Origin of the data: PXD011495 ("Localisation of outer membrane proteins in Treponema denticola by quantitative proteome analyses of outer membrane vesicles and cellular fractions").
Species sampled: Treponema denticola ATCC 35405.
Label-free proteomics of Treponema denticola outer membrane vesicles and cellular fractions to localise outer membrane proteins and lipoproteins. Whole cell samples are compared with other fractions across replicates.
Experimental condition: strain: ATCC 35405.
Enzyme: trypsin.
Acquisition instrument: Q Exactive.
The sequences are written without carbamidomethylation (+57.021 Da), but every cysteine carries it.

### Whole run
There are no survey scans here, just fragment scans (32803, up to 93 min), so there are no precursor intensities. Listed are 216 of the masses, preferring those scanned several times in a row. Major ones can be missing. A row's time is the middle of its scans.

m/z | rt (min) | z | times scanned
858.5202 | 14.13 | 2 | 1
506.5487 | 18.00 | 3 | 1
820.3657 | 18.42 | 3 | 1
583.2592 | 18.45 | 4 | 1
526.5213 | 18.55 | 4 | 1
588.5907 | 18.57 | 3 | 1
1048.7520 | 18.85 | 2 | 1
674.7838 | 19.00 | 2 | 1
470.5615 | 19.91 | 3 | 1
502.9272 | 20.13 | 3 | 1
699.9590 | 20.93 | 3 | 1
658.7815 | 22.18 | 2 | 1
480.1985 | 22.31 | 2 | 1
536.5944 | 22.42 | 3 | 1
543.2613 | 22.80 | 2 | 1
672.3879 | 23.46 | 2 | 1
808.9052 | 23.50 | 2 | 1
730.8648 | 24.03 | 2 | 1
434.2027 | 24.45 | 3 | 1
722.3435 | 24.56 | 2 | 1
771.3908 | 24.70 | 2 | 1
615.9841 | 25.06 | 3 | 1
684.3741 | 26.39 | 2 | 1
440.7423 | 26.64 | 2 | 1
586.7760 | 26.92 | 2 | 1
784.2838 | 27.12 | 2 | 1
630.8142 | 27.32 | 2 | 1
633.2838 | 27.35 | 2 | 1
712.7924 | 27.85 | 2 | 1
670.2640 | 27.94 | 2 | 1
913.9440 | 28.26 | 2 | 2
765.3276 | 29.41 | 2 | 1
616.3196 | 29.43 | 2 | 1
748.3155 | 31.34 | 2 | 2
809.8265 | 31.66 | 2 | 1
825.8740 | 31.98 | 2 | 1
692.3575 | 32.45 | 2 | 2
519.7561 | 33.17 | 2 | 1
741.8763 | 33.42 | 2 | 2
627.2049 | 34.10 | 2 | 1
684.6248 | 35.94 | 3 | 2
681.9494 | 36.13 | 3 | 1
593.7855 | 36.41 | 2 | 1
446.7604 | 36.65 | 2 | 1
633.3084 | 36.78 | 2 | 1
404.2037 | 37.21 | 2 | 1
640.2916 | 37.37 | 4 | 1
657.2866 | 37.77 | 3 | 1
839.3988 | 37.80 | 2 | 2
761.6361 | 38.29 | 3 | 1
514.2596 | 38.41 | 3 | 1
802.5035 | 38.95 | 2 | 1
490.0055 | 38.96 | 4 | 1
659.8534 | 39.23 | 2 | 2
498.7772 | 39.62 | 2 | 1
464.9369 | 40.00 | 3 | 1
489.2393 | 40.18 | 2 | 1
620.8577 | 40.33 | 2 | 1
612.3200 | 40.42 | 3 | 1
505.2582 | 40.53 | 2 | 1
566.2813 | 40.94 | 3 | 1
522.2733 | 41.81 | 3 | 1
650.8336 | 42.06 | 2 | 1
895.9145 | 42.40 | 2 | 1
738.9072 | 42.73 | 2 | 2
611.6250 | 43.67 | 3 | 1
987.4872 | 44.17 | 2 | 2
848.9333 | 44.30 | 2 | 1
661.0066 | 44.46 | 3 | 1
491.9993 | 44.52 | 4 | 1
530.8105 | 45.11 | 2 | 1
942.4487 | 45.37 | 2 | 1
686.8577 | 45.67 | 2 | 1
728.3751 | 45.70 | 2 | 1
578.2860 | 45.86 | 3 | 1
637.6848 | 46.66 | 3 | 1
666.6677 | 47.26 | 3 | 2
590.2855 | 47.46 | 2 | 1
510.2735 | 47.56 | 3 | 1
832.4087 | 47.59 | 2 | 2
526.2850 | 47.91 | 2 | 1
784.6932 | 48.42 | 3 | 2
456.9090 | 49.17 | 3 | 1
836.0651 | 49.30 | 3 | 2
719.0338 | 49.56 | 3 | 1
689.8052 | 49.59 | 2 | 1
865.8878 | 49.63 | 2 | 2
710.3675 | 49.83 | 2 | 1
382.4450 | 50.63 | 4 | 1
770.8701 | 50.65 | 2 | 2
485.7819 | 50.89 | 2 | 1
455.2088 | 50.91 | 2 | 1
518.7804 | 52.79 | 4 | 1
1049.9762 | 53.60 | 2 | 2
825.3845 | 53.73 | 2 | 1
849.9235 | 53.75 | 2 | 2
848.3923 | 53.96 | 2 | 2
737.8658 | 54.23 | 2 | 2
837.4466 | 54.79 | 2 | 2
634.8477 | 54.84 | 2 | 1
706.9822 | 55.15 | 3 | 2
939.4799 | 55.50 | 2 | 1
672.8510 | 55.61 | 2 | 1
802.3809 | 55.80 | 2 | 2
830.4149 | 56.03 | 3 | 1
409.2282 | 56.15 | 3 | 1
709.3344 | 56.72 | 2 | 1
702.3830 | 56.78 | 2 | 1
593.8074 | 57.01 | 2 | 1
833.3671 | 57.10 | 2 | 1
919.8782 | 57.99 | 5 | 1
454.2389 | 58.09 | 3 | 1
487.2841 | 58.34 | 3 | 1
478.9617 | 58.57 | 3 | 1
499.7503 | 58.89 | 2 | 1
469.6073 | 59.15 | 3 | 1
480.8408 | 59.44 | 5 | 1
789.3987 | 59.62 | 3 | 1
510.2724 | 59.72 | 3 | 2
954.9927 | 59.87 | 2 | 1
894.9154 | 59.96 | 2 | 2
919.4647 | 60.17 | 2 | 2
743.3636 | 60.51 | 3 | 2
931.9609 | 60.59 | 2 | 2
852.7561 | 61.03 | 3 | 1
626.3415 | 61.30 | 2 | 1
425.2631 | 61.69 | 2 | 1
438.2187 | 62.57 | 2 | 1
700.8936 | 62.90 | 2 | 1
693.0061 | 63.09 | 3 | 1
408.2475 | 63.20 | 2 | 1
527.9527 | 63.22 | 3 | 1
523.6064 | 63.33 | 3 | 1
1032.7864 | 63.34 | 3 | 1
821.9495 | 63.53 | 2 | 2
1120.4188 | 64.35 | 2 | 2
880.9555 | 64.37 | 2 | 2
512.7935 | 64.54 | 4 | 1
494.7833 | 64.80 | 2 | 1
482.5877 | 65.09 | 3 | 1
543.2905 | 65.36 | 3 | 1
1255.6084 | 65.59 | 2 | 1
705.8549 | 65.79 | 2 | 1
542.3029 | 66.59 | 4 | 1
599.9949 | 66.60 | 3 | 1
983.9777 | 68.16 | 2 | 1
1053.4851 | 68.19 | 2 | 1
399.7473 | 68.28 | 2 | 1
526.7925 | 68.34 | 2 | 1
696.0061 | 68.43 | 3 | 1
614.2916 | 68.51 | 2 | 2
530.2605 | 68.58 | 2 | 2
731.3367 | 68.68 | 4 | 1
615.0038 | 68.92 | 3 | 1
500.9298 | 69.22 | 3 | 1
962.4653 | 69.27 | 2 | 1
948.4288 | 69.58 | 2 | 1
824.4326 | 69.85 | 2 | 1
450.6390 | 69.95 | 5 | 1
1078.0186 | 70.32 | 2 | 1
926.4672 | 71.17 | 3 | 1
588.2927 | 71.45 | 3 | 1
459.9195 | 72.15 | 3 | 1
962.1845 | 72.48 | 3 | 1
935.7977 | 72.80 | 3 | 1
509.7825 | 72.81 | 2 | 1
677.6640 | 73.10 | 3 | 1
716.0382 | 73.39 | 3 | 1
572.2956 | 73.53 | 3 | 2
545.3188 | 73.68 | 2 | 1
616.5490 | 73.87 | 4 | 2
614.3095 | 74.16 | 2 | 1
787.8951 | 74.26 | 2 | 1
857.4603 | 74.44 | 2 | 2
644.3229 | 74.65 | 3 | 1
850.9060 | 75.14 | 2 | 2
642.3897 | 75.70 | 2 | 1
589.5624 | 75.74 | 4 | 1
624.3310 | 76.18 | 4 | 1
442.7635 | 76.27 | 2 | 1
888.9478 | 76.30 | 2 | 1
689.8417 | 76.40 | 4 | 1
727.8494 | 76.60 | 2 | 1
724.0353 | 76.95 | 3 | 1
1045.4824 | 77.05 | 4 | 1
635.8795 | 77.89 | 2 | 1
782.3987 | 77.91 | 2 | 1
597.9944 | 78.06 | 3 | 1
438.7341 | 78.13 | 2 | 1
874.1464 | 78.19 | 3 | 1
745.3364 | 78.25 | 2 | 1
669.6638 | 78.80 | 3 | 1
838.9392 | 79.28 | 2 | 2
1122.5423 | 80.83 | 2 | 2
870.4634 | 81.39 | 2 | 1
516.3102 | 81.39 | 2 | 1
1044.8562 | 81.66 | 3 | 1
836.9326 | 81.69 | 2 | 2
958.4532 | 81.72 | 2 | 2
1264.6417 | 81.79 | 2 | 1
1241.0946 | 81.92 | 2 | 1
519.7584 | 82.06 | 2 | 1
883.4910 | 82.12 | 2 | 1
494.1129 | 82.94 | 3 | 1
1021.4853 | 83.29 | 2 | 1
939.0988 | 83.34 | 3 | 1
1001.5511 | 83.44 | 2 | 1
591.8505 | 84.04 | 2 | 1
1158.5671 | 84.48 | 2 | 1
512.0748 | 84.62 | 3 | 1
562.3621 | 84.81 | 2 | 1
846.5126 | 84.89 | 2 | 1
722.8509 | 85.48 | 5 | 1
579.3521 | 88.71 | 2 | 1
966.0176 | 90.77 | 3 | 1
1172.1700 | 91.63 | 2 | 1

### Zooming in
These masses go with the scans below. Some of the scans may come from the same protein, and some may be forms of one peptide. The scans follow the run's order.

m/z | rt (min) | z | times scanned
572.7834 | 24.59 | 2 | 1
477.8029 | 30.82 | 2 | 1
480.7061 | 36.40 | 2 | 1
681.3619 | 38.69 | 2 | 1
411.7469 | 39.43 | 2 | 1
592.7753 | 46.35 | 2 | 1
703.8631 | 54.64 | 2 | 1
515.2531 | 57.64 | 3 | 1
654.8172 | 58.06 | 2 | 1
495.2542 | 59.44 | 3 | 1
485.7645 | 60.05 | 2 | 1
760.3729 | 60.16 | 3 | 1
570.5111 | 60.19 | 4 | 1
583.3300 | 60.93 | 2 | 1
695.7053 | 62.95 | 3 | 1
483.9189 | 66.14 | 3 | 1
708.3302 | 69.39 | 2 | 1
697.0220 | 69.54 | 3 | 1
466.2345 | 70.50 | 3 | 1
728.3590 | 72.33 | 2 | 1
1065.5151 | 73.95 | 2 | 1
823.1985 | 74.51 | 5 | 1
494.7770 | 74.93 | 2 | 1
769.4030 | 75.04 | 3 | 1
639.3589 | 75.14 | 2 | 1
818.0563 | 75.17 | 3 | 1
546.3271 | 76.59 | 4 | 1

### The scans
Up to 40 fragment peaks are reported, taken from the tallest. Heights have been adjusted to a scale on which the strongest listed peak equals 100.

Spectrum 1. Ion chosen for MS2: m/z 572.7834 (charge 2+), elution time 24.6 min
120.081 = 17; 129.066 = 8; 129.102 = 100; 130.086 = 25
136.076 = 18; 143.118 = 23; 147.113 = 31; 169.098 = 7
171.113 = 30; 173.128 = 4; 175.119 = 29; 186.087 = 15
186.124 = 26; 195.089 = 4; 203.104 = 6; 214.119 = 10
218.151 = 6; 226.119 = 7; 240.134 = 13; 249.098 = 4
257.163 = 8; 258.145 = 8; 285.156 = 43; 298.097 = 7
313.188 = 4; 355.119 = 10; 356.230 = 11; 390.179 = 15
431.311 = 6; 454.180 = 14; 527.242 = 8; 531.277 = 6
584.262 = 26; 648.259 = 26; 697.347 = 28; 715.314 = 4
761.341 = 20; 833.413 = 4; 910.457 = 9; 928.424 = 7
Proposed peptide: VANVIGHCM(ox)K
Confidence in the match: very high
Close rivals: nothing close
From: Topoisomerase IV, A subunit, putative (TDE_2118, Q73KU9)
Identified fragments: y1-H2O = 129.10, y1-NH3 = 130.09, a2 = 143.12, y1 = 147.11, b2 = 171.11, a3 = 257.16, b3 = 285.16, int(GHC) = 355.12, y3-CH4SO = 390.18, y3 = 454.18, y4-CH4SO = 527.24, y5-CH4SO = 584.26, y5 = 648.26, y6-CH4SO = 697.35, y6 = 761.34, b8-H2O = 833.41, y8-CH4SO = 910.46

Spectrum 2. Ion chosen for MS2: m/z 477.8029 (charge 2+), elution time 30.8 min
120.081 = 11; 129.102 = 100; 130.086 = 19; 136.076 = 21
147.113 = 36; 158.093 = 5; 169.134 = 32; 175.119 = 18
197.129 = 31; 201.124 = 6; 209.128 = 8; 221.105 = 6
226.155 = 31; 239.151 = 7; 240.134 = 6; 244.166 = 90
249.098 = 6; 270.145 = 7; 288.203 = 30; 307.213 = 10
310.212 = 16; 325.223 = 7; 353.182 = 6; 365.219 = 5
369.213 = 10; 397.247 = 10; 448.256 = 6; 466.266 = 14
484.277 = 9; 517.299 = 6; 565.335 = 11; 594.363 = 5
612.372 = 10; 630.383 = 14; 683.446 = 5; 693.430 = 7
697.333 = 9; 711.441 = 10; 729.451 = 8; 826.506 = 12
Proposed peptide: KPVLSSVPK
Confidence in the match: very high
Close rivals: nothing close
From: GH29D-like beta-sandwich domain-containing protein (TDE_1546, Q73MG2)
Identified fragments: y1-H2O = 129.10, y1-NH3 = 130.09, y1 = 147.11, int(PV-CO) = 169.13, int(PV) = 197.13, int(LS) = 201.12, b2-NH3 = 209.13, b2 = 226.16, y2 = 244.17, b3-H2O = 307.21, int(PVL) = 310.21, b3 = 325.22, int(PVLS) = 397.25, int(PVLSS) = 484.28, y5 = 517.30, b6-H2O = 594.36, b6 = 612.37, y6 = 630.38, a7 = 683.45, b7-H2O = 693.43, b7 = 711.44, y7 = 729.45, y8 = 826.51

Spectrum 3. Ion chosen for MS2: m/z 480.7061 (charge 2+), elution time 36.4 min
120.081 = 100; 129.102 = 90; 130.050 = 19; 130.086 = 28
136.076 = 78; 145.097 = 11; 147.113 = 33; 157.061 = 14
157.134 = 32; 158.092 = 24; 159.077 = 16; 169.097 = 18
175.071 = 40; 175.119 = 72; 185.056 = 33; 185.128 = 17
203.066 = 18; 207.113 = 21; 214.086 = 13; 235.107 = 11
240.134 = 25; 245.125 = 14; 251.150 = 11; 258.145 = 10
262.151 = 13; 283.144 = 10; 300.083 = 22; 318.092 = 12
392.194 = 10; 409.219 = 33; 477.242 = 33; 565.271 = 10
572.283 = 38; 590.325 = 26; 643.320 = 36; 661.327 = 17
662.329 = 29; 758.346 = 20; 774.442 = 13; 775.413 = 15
Proposed peptide: DSDAYFSR
Confidence in the match: very high
Close rivals: nothing close
From: TPR domain protein (TDE_2023, Q73L42)
Identified fragments: Imm-F = 120.08, Imm-Y = 136.08, y1-NH3 = 158.09, a2 = 175.07, y1 = 175.12, b2-H2O = 185.06, b2 = 203.07, int(AY-CO) = 207.11, int(AY) = 235.11, y2-NH3 = 245.13, y2 = 262.15, b3-H2O = 300.08, b3 = 318.09, y3-NH3 = 392.19, y3 = 409.22, y4 = 572.28, y5 = 643.32, y6 = 758.35

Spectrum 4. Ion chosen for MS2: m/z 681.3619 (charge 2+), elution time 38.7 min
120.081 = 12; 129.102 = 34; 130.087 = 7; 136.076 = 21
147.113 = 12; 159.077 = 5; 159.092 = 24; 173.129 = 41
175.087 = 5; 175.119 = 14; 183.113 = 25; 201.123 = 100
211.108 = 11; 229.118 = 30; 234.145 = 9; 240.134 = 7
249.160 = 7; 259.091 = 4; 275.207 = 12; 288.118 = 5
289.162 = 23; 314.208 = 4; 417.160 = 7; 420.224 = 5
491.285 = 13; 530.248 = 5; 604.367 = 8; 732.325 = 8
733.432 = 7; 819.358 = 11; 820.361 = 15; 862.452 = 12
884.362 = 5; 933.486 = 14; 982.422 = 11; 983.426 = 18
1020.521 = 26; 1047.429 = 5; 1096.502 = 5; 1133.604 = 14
Proposed peptide: EVLSAEELSEKK
Confidence in the match: very high
Close rivals: nothing close
From: Topoisomerase IV, A subunit, putative (TDE_2118, Q73KU9)
Identified fragments: y1-H2O = 129.10, y1-NH3 = 130.09, y1 = 147.11, int(SA) = 159.08, a2 = 201.12, b2-H2O = 211.11, b2 = 229.12, int(EE) = 259.09, y2 = 275.21, int(SAE) = 288.12, a3 = 314.21, int(SAEE) = 417.16, y4 = 491.29, y5 = 604.37, y7 = 862.45, y8 = 933.49, y9 = 1020.52, y10 = 1133.60

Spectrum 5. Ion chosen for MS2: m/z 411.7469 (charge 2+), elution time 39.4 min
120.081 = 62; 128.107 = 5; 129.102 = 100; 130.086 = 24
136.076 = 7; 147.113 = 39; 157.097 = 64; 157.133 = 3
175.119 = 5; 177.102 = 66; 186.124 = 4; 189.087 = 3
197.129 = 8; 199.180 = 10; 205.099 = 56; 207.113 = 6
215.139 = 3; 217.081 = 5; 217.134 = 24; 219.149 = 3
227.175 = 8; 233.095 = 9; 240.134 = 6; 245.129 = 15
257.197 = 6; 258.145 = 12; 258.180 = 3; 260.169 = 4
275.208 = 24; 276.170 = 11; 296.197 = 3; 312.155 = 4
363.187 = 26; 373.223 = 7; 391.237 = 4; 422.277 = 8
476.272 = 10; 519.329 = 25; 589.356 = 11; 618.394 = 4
Proposed peptide: GFVPFKK
Confidence in the match: high
Close rivals: nothing close
From: Topoisomerase IV, A subunit, putative (TDE_2118, Q73KU9)
Identified fragments: Imm-F = 120.08, y1-H2O = 129.10, y1-NH3 = 130.09, y1 = 147.11, a2 = 177.10, int(VP) = 197.13, b2 = 205.10, int(PF-CO) = 217.13, int(PF) = 245.13, y2-H2O = 257.20, y2-NH3 = 258.18, y4++ = 260.17, y2 = 275.21, a3 = 276.17, int(PFK) = 373.22, y3 = 422.28, y4 = 519.33, y5 = 618.39

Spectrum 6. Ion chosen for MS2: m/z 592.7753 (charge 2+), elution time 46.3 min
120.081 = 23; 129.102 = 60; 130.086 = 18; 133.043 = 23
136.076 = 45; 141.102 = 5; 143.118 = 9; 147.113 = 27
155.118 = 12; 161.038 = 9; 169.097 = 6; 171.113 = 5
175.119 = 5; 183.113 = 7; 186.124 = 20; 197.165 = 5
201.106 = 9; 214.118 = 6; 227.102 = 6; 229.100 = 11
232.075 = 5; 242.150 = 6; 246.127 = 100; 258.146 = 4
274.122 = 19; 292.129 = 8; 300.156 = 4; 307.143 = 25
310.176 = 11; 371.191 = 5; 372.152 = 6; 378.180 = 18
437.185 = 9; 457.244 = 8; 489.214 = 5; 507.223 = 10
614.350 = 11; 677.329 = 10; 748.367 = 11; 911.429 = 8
Proposed peptide: CLYAGIEACK
Confidence in the match: very high
Close rivals: nothing close
From: Methionine aminopeptidase (map, Q73LX9)
Identified fragments: y1-H2O = 129.10, y1-NH3 = 130.09, a1 = 133.04, Imm-Y = 136.08, int(GI-CO) = 143.12, y1 = 147.11, int(GI) = 171.11, int(AC) = 232.08, int(AGI) = 242.15, a2 = 246.13, b2 = 274.12, int(YAG) = 292.13, int(GIE) = 300.16, y2 = 307.14, int(AGIE) = 371.19, y3 = 378.18, b3 = 437.19, y4-H2O = 489.21, y4 = 507.22, y6 = 677.33, y7 = 748.37, y8 = 911.43

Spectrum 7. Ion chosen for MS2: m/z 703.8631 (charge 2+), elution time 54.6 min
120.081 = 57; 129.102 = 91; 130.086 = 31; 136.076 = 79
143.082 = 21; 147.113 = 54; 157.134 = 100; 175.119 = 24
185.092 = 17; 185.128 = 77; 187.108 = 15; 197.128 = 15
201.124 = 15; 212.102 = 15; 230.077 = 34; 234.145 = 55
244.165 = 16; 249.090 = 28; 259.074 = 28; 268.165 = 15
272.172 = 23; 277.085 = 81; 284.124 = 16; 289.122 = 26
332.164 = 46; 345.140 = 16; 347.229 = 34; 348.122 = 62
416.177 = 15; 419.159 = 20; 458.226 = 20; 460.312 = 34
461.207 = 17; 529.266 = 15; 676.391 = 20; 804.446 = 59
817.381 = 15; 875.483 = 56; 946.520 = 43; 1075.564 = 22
Proposed peptide: AIM(ox)EAAGATDLLSK
Confidence in the match: very high
Close rivals: nothing close
From: Small ribosomal subunit protein uS5 (rpsE, Q73PL5)
Identified fragments: y1-H2O = 129.10, y1-NH3 = 130.09, int(AA) = 143.08, y1 = 147.11, a2 = 157.13, b2 = 185.13, int(LS) = 201.12, y2 = 234.15, int(M(ox)E-CO) = 249.09, int(M(ox)E-H2O) = 259.07, b3-CH4SO = 268.17, int(M(ox)E) = 277.09, b3 = 332.16, int(GATD) = 345.14, y3 = 347.23, int(M(ox)EA) = 348.12, int(M(ox)EAA) = 419.16, y4 = 460.31, b4 = 461.21, y6 = 676.39, y8 = 804.45, y9 = 875.48, y10 = 946.52, y11 = 1075.56

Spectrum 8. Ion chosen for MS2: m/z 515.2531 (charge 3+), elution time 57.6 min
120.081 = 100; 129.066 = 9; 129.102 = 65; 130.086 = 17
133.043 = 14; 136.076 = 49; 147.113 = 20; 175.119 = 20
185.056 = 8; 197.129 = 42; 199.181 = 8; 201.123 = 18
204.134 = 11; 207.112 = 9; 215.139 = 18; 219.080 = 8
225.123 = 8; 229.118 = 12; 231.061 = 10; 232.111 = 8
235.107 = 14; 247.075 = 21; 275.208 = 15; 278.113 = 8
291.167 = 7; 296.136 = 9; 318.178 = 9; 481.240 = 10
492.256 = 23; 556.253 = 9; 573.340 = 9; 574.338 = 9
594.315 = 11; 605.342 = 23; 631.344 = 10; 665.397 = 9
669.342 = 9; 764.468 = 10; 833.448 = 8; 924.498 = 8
Proposed peptide: ELDDFCVNYIKK
Confidence in the match: high
Close rivals: nothing close
From: Methionine aminopeptidase (map, Q73LX9)
Identified fragments: Imm-F = 120.08, y1-H2O = 129.10, y1-NH3 = 130.09, Imm-C(cam) = 133.04, Imm-Y = 136.08, y1 = 147.11, a2 = 215.14, b2-H2O = 225.12, y2 = 275.21, y5 = 665.40, y6 = 764.47, y7 = 924.50

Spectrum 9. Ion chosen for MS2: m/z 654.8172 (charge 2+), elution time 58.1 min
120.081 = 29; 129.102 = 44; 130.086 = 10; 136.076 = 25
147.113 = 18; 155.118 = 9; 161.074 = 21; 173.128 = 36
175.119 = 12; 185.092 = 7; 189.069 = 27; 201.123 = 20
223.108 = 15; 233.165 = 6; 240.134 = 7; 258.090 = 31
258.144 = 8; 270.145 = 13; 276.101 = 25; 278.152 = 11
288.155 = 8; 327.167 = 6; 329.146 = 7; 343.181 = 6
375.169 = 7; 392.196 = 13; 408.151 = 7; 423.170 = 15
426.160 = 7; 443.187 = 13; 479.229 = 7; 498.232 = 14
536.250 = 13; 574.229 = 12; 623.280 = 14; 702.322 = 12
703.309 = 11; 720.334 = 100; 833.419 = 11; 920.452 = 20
Proposed peptide: GMSISLPSGSNMK
Confidence in the match: very high
Close rivals: nothing close
From: Metallo-beta-lactamase family protein (TDE_2498, Q73JT7)
Identified fragments: y1-H2O = 129.10, y1-NH3 = 130.09, y1 = 147.11, a2 = 161.07, int(SI-CO) = 173.13, int(PS) = 185.09, b2 = 189.07, int(SI) = 201.12, b3-H2O = 258.09, int(SIS-H2O) = 270.15, b3 = 276.10, y2 = 278.15, int(SIS) = 288.16, int(PSGS) = 329.15, y3-NH3 = 375.17, y3 = 392.20, int(PSGSN) = 443.19, y4 = 479.23, y5 = 536.25, int(PSGSNM) = 574.23, y6 = 623.28, y7-H2O = 702.32, y7-NH3 = 703.31, y7 = 720.33, y8 = 833.42, y9 = 920.45

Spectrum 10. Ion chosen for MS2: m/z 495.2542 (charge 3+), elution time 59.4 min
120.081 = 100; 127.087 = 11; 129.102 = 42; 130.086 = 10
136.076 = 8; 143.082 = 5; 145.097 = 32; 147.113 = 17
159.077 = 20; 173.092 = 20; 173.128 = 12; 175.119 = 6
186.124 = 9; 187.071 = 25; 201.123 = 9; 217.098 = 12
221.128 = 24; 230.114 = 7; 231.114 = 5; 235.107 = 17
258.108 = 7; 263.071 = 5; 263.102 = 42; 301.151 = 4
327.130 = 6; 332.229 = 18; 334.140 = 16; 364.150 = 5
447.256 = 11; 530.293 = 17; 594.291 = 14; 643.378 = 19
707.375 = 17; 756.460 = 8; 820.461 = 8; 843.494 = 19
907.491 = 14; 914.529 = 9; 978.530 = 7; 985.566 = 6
Proposed peptide: ATFDAASLLM(ox)DGKK
Confidence in the match: very high
Close rivals: nothing close
From: Small ribosomal subunit protein uS5 (rpsE, Q73PL5)
Identified fragments: Imm-F = 120.08, y1-H2O = 129.10, y1-NH3 = 130.09, int(AA) = 143.08, a2 = 145.10, y1 = 147.11, int(AS) = 159.08, b2 = 173.09, int(SL-CO) = 173.13, int(GK) = 186.12, int(DA) = 187.07, int(SL) = 201.12, int(AAS) = 230.11, int(FD-CO) = 235.11, int(DAA) = 258.11, int(M(ox)D) = 263.07, int(FD) = 263.10, int(DGK) = 301.15, y3 = 332.23, int(FDA) = 334.14, int(TFD) = 364.15, y4 = 447.26, y5-CH4SO = 530.29, y5 = 594.29, y6-CH4SO = 643.38, y6 = 707.38, y7-CH4SO = 756.46, y7 = 820.46, y8-CH4SO = 843.49, y8 = 907.49, y9-CH4SO = 914.53, y9 = 978.53, y10-CH4SO = 985.57

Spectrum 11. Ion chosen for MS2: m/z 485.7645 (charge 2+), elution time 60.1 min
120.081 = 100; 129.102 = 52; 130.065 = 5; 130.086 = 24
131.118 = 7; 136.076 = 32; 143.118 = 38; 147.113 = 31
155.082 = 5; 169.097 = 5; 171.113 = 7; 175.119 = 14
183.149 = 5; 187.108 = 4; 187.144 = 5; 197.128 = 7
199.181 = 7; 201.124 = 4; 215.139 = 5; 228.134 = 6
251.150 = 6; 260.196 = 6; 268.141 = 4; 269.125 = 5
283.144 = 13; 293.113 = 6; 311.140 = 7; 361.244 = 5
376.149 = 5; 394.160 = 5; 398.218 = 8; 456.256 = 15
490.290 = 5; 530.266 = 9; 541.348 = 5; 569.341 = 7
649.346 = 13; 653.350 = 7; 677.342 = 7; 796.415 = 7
Proposed peptide: GLFYETIK
Confidence in the match: high
Close rivals: nothing close
From: TPR domain protein (TDE_2023, Q73L42)
Identified fragments: Imm-F = 120.08, y1-H2O = 129.10, y1-NH3 = 130.09, Imm-Y = 136.08, a2 = 143.12, y1 = 147.11, b2 = 171.11, int(TI-CO) = 187.14, int(TI-H2O) = 197.13, int(TI) = 215.14, y2 = 260.20, int(FY-CO) = 283.14, int(YE) = 293.11, int(FY) = 311.14, y3 = 361.24, int(YET-H2O) = 376.15, int(YET) = 394.16, y4 = 490.29, y5 = 653.35

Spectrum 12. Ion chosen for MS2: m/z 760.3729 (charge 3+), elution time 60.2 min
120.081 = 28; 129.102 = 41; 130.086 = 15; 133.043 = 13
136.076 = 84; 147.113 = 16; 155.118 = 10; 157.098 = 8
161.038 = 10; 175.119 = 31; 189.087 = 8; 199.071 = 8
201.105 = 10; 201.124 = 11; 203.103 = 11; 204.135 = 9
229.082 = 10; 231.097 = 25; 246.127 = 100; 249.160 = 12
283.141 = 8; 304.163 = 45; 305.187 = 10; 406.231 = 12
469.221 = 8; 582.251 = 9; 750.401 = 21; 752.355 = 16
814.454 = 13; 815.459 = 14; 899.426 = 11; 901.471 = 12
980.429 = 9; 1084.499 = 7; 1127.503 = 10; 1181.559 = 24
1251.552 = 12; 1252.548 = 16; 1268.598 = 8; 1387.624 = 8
Proposed peptide: DTALRYDEETGYLGTSVTTGK at M+2
Confidence in the match: high
Close rivals: nothing close
From: Topoisomerase IV, A subunit, putative (TDE_2118, Q73KU9)
Identified fragments: y1-H2O = 129.10, y1-NH3 = 130.09, Imm-Y = 136.08, y1 = 147.11, a2 = 189.09, b2-H2O = 199.07, y2 = 204.14, y4 = 406.23, y8 = 750.40, b11 = 1251.55, b11 M+1 = 1252.55

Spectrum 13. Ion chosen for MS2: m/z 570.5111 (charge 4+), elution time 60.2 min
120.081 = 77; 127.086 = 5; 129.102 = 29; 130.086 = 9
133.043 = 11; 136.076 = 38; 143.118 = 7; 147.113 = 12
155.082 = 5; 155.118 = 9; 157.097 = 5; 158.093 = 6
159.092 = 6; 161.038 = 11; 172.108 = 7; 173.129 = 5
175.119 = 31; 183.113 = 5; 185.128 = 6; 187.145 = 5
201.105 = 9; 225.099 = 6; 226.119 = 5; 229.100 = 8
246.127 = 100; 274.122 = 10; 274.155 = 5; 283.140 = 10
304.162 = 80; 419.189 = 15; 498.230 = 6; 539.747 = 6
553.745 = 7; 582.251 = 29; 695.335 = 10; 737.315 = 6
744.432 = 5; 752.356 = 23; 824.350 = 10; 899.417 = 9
Proposed peptide: CIPSHFMHSPGQFGLYDER at M+1
Confidence in the match: high
Close rivals: nothing close
From: Metallo-beta-lactamase family protein (TDE_2498, Q73JT7)
Identified fragments: Imm-F = 120.08, int(PG-CO) = 127.09, a1 = 133.04, Imm-Y = 136.08, int(PG) = 155.08, y1-NH3 = 158.09, y1 = 175.12, int(SH) = 225.10, a2 = 246.13, b2 = 274.12, int(PGQ) = 283.14, y2 = 304.16, y3 = 419.19, y4 = 582.25, y5 = 695.34, int(PSHFMH) = 737.32, y6 = 752.36, y7 = 899.42

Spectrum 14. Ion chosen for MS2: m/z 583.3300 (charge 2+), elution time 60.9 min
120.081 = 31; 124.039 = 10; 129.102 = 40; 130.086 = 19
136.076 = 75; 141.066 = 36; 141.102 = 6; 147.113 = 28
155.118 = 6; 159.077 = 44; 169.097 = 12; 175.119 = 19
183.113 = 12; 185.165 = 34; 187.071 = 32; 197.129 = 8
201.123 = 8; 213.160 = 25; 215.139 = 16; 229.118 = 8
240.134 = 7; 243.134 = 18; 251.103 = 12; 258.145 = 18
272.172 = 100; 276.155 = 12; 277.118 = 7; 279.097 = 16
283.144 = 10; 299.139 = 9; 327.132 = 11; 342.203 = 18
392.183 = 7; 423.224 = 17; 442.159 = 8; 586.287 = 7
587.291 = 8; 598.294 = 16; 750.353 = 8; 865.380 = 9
Proposed peptide: VIELIPNDPR
Confidence in the match: very high
Close rivals: nothing close
From: TPR domain protein (TDE_2023, Q73L42)
Identified fragments: y1 = 175.12, a2 = 185.17, b2 = 213.16, y2 = 272.17, int(PND) = 327.13, b3 = 342.20, y5 = 598.29

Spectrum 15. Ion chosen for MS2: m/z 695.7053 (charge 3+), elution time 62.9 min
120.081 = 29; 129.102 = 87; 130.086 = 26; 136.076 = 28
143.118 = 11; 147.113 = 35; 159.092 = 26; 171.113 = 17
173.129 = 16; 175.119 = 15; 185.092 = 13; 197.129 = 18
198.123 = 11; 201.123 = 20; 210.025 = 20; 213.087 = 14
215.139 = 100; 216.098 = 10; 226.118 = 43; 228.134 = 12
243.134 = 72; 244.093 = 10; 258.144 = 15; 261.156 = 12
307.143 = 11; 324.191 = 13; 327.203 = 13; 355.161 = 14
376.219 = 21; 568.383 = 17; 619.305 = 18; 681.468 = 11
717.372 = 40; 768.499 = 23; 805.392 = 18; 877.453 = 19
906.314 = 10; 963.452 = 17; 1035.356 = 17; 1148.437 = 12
Proposed peptide: KLLNVLSPQEGTWNETQK
Confidence in the match: high
Close rivals: nothing close
From: GH29D-like beta-sandwich domain-containing protein (TDE_1546, Q73MG2)
Identified fragments: y1-H2O = 129.10, y1-NH3 = 130.09, y1 = 147.11, Imm-W = 159.09, y2-NH3 = 258.14, int(LNV) = 327.20, int(PQE) = 355.16, y3 = 376.22, b5 = 568.38, y5 = 619.31, b6 = 681.47, b7 = 768.50, y6 = 805.39, y8 = 963.45

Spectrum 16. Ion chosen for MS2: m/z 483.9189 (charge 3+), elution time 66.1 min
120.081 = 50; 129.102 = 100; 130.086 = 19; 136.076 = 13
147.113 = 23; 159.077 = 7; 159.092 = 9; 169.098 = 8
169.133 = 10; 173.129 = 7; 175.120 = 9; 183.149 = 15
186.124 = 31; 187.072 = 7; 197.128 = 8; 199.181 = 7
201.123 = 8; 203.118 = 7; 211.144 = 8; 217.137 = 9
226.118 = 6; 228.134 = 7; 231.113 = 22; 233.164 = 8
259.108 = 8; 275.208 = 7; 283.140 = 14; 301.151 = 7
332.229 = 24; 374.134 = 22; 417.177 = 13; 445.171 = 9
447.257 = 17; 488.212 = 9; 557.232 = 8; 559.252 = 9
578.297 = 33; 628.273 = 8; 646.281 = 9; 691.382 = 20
Proposed peptide: AT(-h2o)FDAASLLMDGKK
Confidence in the match: low
Close rivals: ATFD(-h2o)AASLLMDGKK - low
From: Small ribosomal subunit protein uS5 (rpsE, Q73PL5)
Identified fragments for the leading candidate: Imm-F = 120.08, y1-H2O = 129.10, y1-NH3 = 130.09, y1 = 147.11, y2 = 275.21, int(DGK) = 301.15, y3 = 332.23, b4 = 417.18, y4 = 447.26, b5 = 488.21, b6 = 559.25, y5 = 578.30, b7-H2O = 628.27, b7 = 646.28, y6 = 691.38

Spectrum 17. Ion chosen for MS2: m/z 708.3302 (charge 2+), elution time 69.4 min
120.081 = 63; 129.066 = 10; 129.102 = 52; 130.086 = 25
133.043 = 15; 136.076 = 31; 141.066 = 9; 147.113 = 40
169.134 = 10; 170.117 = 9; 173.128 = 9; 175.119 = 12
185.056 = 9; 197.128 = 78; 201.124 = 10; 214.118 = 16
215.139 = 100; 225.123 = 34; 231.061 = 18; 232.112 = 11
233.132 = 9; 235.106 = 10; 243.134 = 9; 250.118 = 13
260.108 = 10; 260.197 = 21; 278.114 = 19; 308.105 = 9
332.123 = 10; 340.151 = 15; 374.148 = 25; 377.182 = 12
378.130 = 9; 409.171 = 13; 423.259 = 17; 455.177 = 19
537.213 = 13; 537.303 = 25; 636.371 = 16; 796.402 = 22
Against scan 8, this peptide measures about 128.09 Da lighter. Recurring here: scan 8's y1. Shifted by that mass: that scan's y5 to 537.30 (y4 here), y6 to 636.37 (y5 here), y7 to 796.40 (y6 here).
Proposed peptide: ELDDFCVNYIK
Confidence in the match: very high
Close rivals: nothing close
From: Methionine aminopeptidase (map, Q73LX9)
Identified fragments: Imm-F = 120.08, y1-H2O = 129.10, y1-NH3 = 130.09, Imm-C(cam) = 133.04, Imm-Y = 136.08, y1 = 147.11, int(VN) = 214.12, a2 = 215.14, b2-H2O = 225.12, int(DD) = 231.06, int(CV-CO) = 232.11, b2 = 243.13, int(NY-CO) = 250.12, int(CV) = 260.11, y2 = 260.20, int(NY) = 278.11, int(FC) = 308.11, b3-H2O = 340.15, int(CVN) = 374.15, int(VNY) = 377.18, int(DDF) = 378.13, y3 = 423.26, b4-H2O = 455.18, int(CVNY) = 537.21, y4 = 537.30, y5 = 636.37, y6 = 796.40

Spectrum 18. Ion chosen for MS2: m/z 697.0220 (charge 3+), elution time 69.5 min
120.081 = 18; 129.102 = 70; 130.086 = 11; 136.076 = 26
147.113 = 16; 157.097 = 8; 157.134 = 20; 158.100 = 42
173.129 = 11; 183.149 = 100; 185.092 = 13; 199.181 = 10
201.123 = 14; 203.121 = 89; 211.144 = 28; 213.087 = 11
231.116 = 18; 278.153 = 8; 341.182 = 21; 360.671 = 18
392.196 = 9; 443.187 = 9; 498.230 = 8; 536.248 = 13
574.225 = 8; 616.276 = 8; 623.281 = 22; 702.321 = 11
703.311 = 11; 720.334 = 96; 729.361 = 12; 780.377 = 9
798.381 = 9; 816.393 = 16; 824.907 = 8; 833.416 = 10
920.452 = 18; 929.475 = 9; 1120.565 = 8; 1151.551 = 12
Compared with scan 9, the neutral mass is about 780.42 Da heavier. Recurring here: scan 9's y1, y2, y3, y5, y6, y7, y8 and y9.
Proposed peptide: MVPIPDKGMSISLPSGSNMK
Confidence in the match: very high
Close rivals: nothing close
From: Metallo-beta-lactamase family protein (TDE_2498, Q73JT7)
Identified fragments: y1-H2O = 129.10, y1-NH3 = 130.09, y1 = 147.11, int(PS-CO) = 157.10, int(SI-CO) = 173.13, int(PI-CO) = 183.15, int(PS) = 185.09, int(SI) = 201.12, a2 = 203.12, int(PI) = 211.14, int(PD) = 213.09, b2 = 231.12, y2 = 278.15, int(PDK) = 341.18, y7++ = 360.67, y3 = 392.20, int(PSGSN) = 443.19, y5 = 536.25, int(PSGSNM) = 574.23, int(PDKGMS) = 616.28, y6 = 623.28, y7-H2O = 702.32, y7-NH3 = 703.31, y7 = 720.33, y8-NH3 = 816.39, y16++ = 824.91, y8 = 833.42, y9 = 920.45, y11 = 1120.57

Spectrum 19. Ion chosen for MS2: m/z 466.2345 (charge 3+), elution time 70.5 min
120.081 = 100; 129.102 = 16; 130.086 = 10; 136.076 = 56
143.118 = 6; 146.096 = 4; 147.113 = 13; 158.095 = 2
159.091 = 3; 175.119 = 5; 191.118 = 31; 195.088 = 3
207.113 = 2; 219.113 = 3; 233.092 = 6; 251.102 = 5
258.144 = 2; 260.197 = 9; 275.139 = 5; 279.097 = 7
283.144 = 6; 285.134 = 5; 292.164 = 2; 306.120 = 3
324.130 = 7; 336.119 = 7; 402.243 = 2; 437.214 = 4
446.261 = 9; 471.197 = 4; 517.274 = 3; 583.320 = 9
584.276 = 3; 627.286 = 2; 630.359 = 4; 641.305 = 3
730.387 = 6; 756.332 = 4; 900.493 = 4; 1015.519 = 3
Proposed peptide: AFYDGLFHGELK
Confidence in the match: very high
Close rivals: nothing close
From: GH29D-like beta-sandwich domain-containing protein (TDE_1546, Q73MG2)
Identified fragments: Imm-F = 120.08, y1-H2O = 129.10, y1-NH3 = 130.09, Imm-Y = 136.08, y1 = 147.11, a2 = 191.12, int(HG) = 195.09, b2 = 219.11, int(YD-CO) = 251.10, y2 = 260.20, int(YD) = 279.10, int(FH) = 285.13, y5++ = 292.16, int(HGE-H2O) = 306.12, int(HGE) = 324.13, int(YDG) = 336.12, int(HGEL) = 437.21, y4 = 446.26, int(FHGE) = 471.20, y5 = 583.32, y6 = 730.39, y8 = 900.49, y9 = 1015.52

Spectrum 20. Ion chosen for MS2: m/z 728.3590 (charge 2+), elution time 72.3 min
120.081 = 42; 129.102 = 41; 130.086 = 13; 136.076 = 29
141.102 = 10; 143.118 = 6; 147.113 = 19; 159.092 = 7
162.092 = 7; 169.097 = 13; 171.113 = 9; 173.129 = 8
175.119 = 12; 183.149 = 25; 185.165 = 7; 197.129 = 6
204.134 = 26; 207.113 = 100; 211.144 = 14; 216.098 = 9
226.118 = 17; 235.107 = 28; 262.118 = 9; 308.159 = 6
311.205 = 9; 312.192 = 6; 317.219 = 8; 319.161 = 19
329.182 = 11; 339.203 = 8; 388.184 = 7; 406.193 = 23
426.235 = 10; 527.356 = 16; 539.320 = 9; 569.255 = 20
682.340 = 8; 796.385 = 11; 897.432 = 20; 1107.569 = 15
Proposed peptide: SFNPLTNLYSN(deam)GK
Confidence in the match: very high
Close rivals: nothing close
From: GH29D-like beta-sandwich domain-containing protein (TDE_1546, Q73MG2)
Identified fragments: Imm-F = 120.08, y1-H2O = 129.10, y1-NH3 = 130.09, Imm-Y = 136.08, y1 = 147.11, int(PL-CO) = 183.15, y2 = 204.13, a2 = 207.11, int(PL) = 211.14, int(TN) = 216.10, b2 = 235.11, int(FN) = 262.12, int(PLT) = 312.19, y3 = 319.16, int(LTN) = 329.18, y4-H2O = 388.18, y4 = 406.19, int(NPLT) = 426.24, int(PLTNL) = 539.32, y5 = 569.26, y6 = 682.34, y7 = 796.39, y8 = 897.43, y10 = 1107.57

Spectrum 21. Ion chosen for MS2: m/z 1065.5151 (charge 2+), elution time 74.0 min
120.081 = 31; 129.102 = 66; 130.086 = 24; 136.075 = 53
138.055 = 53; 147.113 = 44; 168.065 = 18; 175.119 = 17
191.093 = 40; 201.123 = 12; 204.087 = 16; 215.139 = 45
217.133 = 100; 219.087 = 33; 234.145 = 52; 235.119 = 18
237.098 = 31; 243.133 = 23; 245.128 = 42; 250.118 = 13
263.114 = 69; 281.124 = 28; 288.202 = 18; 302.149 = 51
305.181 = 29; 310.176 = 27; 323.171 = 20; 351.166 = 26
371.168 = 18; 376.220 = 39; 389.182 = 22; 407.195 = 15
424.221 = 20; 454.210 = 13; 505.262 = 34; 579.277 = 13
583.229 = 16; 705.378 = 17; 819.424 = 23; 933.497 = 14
Proposed peptide: ELPFGSTTESM(ox)INSIEAASK at M+2
Confidence in the match: high
Close rivals: nothing close
From: Topoisomerase IV, A subunit, putative (TDE_2118, Q73KU9)
Identified fragments: Imm-F = 120.08, y1-H2O = 129.10, y1-NH3 = 130.09, y1 = 147.11, a2 = 215.14, y2 = 234.15, b2 = 243.13, int(PFG) = 302.15, y3 = 305.18, y4 = 376.22, int(PFGS) = 389.18, y5 = 505.26, y7 = 705.38, y8 = 819.42

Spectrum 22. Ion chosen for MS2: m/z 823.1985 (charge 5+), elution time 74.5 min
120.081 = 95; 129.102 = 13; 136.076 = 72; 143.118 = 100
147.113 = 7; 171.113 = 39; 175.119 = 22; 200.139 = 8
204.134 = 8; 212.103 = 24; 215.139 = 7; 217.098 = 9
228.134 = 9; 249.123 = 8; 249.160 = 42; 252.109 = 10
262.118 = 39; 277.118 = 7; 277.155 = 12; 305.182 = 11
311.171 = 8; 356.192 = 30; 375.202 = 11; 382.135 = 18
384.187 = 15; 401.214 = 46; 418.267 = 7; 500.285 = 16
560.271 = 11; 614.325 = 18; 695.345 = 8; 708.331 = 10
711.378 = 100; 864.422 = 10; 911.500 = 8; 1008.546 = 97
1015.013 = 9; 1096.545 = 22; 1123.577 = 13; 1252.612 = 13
Proposed peptide: AVFNLASAHNYGVVYDYCGHGVGLGVHEDPSIPNVPER at M+2
Confidence in the match: high
Close rivals: nothing close
From: Methionine aminopeptidase (map, Q73LX9)
Identified fragments: Imm-F = 120.08, Imm-Y = 136.08, a2 = 143.12, b2 = 171.11, y1 = 175.12, int(NL-CO) = 200.14, int(PN) = 212.10, int(NL) = 228.13, int(HN) = 252.11, int(FN) = 262.12, int(PNV) = 311.17, y6++ = 356.19, int(FNL) = 375.20, int(HED) = 382.14, y3-NH3 = 384.19, y3 = 401.21, y4 = 500.29, y5 = 614.33, y12++ = 695.35, y6 = 711.38, y8 = 911.50, y9 = 1008.55, y10 = 1123.58, y11 = 1252.61

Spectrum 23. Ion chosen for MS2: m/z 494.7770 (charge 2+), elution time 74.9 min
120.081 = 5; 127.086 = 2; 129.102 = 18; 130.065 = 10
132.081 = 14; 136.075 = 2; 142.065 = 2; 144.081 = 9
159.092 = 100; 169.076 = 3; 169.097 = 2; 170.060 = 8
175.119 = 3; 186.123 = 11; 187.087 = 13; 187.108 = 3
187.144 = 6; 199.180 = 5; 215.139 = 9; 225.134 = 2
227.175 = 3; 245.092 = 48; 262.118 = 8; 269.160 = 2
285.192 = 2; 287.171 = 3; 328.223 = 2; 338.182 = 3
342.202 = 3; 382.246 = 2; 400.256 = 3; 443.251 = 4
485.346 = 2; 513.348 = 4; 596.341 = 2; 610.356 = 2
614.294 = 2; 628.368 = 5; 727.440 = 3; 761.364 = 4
Proposed peptide: GKTLLDVWG
Confidence in the match: very high
Close rivals: nothing close
From: Small ribosomal subunit protein uS5 (rpsE, Q73PL5)
Identified fragments: Imm-W = 159.09, b2-NH3 = 169.10, b2 = 186.12, int(TL-CO) = 187.14, int(LL-CO) = 199.18, int(TL) = 215.14, int(LL) = 227.18, y2 = 262.12, b3-H2O = 269.16, b3 = 287.17, int(TLL) = 328.22, int(LLD) = 342.20, b4-H2O = 382.25, b4 = 400.26, int(TLLD) = 443.25, a5 = 485.35, b5 = 513.35, b6-H2O = 610.36, b6 = 628.37, b7 = 727.44

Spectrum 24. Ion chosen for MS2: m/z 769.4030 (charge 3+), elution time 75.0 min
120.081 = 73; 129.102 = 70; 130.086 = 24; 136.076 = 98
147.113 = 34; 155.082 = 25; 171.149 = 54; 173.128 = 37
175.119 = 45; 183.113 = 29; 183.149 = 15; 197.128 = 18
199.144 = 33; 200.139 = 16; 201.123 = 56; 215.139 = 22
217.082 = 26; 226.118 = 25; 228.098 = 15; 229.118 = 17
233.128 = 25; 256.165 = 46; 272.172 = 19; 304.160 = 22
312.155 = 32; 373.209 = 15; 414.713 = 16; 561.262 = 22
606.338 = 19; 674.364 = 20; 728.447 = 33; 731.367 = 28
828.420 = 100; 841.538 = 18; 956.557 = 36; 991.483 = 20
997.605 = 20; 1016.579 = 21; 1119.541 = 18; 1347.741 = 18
Proposed peptide: ISEISDYTGENVEIELKLPR at M+1
Confidence in the match: low
Close rivals: nothing close
From: Topoisomerase IV, A subunit, putative (TDE_2118, Q73KU9), if the peptide is right
Identified fragments: Imm-Y = 136.08, a2 = 173.13, y1 = 175.12, b2-H2O = 183.11, b2 = 201.12, y2 = 272.17, b3-H2O = 312.16, y8 = 997.61

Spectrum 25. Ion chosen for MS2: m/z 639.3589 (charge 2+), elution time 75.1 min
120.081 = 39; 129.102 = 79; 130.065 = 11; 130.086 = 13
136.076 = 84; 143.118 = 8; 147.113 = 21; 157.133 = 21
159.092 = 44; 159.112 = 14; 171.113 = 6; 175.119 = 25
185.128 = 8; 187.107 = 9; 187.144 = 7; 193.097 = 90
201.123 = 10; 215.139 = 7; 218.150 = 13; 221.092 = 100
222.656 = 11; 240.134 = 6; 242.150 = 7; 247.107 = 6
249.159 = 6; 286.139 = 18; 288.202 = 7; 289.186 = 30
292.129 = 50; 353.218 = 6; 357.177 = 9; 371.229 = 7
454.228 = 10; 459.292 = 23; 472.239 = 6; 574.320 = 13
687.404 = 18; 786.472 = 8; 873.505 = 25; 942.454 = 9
Proposed peptide: GYAISVLDGIAAK
Confidence in the match: very high
Close rivals: nothing close
From: Topoisomerase IV, A subunit, putative (TDE_2118, Q73KU9)
Identified fragments: y1-H2O = 129.10, y1-NH3 = 130.09, Imm-Y = 136.08, int(GI-CO) = 143.12, y1 = 147.11, int(AI-CO) = 157.13, int(SV-CO) = 159.11, int(GI) = 171.11, int(AI) = 185.13, int(SV) = 187.11, a2 = 193.10, y2-NH3 = 201.12, y2 = 218.15, b2 = 221.09, int(GIA) = 242.15, int(LDG) = 286.14, y3 = 289.19, b3 = 292.13, int(DGIA) = 357.18, int(AISV) = 371.23, y5 = 459.29, y6 = 574.32, y7 = 687.40, y8 = 786.47, y9 = 873.51

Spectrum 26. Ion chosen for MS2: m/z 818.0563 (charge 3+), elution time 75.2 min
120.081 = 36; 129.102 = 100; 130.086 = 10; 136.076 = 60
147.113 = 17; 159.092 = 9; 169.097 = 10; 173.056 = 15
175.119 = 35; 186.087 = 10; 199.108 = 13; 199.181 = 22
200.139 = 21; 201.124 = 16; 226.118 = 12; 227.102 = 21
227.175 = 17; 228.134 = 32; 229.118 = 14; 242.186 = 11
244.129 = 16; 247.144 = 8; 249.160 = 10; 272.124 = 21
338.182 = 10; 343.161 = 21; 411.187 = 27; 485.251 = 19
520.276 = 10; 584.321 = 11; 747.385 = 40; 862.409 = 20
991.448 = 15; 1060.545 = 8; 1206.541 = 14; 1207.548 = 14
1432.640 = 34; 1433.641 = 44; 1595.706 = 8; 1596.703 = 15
Proposed peptide: DGVNLDIKYPESQEDYVFYR at M+2
Confidence in the match: very high
Close rivals: nothing close
From: GH29D-like beta-sandwich domain-containing protein (TDE_1546, Q73MG2)
Identified fragments: Imm-F = 120.08, Imm-Y = 136.08, b2 = 173.06, y1 = 175.12, int(PE-CO) = 199.11, int(NL-CO) = 200.14, int(LD-CO) = 201.12, int(PE) = 227.10, int(NL) = 228.13, int(LD) = 229.12, int(IK) = 242.19, a3 = 244.13, int(VF) = 247.14, b3 = 272.12, y2 = 338.18, int(NLD) = 343.16, y3 = 485.25, int(DIKY) = 520.28, y4 = 584.32, y5 = 747.39, y6 = 862.41, y7 = 991.45, y9 = 1206.54, y9 M+1 = 1207.55, y11 = 1432.64, y11 M+1 = 1433.64, y12 = 1595.71, y12 M+1 = 1596.70

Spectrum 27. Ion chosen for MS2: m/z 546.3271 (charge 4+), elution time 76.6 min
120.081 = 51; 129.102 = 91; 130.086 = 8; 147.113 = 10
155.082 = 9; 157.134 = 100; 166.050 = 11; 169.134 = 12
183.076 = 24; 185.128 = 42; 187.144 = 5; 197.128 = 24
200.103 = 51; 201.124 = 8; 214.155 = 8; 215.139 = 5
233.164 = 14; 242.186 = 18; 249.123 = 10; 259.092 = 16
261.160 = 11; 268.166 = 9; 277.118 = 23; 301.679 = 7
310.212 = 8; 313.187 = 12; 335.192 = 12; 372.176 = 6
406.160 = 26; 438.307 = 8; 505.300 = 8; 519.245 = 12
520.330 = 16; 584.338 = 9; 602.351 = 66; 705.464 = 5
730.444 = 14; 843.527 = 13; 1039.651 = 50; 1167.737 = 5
Proposed peptide: ALAQLFEELKPVIKPGISTK
Confidence in the match: high
Close rivals: nothing close
From: Methionine aminopeptidase (map, Q73LX9)
Identified fragments: Imm-F = 120.08, y1-H2O = 129.10, y1-NH3 = 130.09, y1 = 147.11, int(PG) = 155.08, a2 = 157.13, int(PV-CO) = 169.13, b2 = 185.13, int(PV) = 197.13, int(AQ) = 200.10, int(IS) = 201.12, int(LF-CO) = 233.16, int(LK) = 242.19, int(FE-CO) = 249.12, int(EE) = 259.09, int(LF) = 261.16, int(PGI) = 268.17, int(FE) = 277.12, y6++ = 301.68, int(PVI) = 310.21, int(LAQ) = 313.19, y3 = 335.19, int(EEL) = 372.18, int(FEE) = 406.16, int(LKPV) = 438.31, y5 = 505.30, int(LFEE) = 519.25, y10++ = 520.33, y6-H2O = 584.34, y6 = 602.35, y7 = 730.44, y8 = 843.53, y10 = 1039.65, y11 = 1167.74

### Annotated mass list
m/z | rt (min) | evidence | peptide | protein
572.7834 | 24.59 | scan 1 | VANVIGHCM(ox)K | Topoisomerase IV, A subunit, putative (Q73KU9)
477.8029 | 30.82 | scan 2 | KPVLSSVPK | GH29D-like beta-sandwich domain-containing protein (Q73MG2)
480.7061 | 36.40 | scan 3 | DSDAYFSR | TPR domain protein (Q73L42)
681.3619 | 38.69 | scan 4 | EVLSAEELSEKK | Topoisomerase IV, A subunit, putative (Q73KU9)
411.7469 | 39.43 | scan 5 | GFVPFKK | Topoisomerase IV, A subunit, putative (Q73KU9)
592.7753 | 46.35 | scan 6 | CLYAGIEACK | map
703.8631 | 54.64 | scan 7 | AIM(ox)EAAGATDLLSK | rpsE
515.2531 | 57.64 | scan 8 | ELDDFCVNYIKK | map
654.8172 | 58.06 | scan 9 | GMSISLPSGSNMK | Metallo-beta-lactamase family protein (Q73JT7)
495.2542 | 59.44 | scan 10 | ATFDAASLLM(ox)DGKK | rpsE
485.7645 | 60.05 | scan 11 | GLFYETIK | TPR domain protein (Q73L42)
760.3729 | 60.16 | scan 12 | DTALRYDEETGYLGTSVTTGK at M+2 | Topoisomerase IV, A subunit, putative (Q73KU9)
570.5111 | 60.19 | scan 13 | CIPSHFMHSPGQFGLYDER at M+1 | Metallo-beta-lactamase family protein (Q73JT7)
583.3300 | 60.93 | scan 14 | VIELIPNDPR | TPR domain protein (Q73L42)
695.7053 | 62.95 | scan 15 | KLLNVLSPQEGTWNETQK | GH29D-like beta-sandwich domain-containing protein (Q73MG2)
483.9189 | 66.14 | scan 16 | AT(-h2o)FDAASLLMDGKK (site uncertain) | rpsE
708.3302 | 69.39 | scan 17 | ELDDFCVNYIK | map
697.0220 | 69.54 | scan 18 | MVPIPDKGMSISLPSGSNMK | Metallo-beta-lactamase family protein (Q73JT7)
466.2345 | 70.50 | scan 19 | AFYDGLFHGELK | GH29D-like beta-sandwich domain-containing protein (Q73MG2)
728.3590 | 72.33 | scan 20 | SFNPLTNLYSN(deam)GK | GH29D-like beta-sandwich domain-containing protein (Q73MG2)
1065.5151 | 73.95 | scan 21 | ELPFGSTTESM(ox)INSIEAASK at M+2 | Topoisomerase IV, A subunit, putative (Q73KU9)
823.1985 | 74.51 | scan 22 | AVFNLASAHNYGVVYDYCGHGVGLGVHEDPSIPNVPER at M+2 | map
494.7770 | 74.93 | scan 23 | GKTLLDVWG | rpsE
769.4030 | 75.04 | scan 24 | ISEISDYTGENVEIELKLPR at M+1 (uncertain) | Topoisomerase IV, A subunit, putative (Q73KU9), if the peptide is right
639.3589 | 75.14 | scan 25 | GYAISVLDGIAAK | Topoisomerase IV, A subunit, putative (Q73KU9)
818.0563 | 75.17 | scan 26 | DGVNLDIKYPESQEDYVFYR at M+2 | GH29D-like beta-sandwich domain-containing protein (Q73MG2)
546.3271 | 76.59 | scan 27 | ALAQLFEELKPVIKPGISTK | map

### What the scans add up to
- Scans 1, 4, 5, 12, 21 and 25: 6 peptides of Topoisomerase IV, A subunit, putative (TDE_2118, Q73KU9). These scans cover residues 54-63, 227-246, 373-379, 432-444, 471-491 and 628-639 of its 703 residues. Scan 24 may belong here too.
- Scans 2, 15, 19, 20 and 26: 5 peptides of GH29D-like beta-sandwich domain-containing protein (TDE_1546, Q73MG2). These scans cover residues 43-75, 116-133, 289-297 and 359-370 of its 731 residues.
- Scans 3, 11 and 14: 3 peptides of TPR domain protein (TDE_2023, Q73L42). These scans cover residues 115-124 and 190-205 of its 369 residues.
- Scans 6, 8, 17, 22 and 27: 5 peptides of Methionine aminopeptidase (map, Q73LX9). These scans cover residues 19-50, 128-137 and 148-185 of its 248 residues.
- Scans 7, 10, 16 and 23: 3 peptides of Small ribosomal subunit protein uS5 (rpsE, Q73PL5). These scans cover residues 120-133, 146-159 and 165-173 of its 173 residues.
- Scans 9, 13 and 18: 3 peptides of Metallo-beta-lactamase family protein (TDE_2498, Q73JT7). These scans cover residues 121-159 of its 255 residues.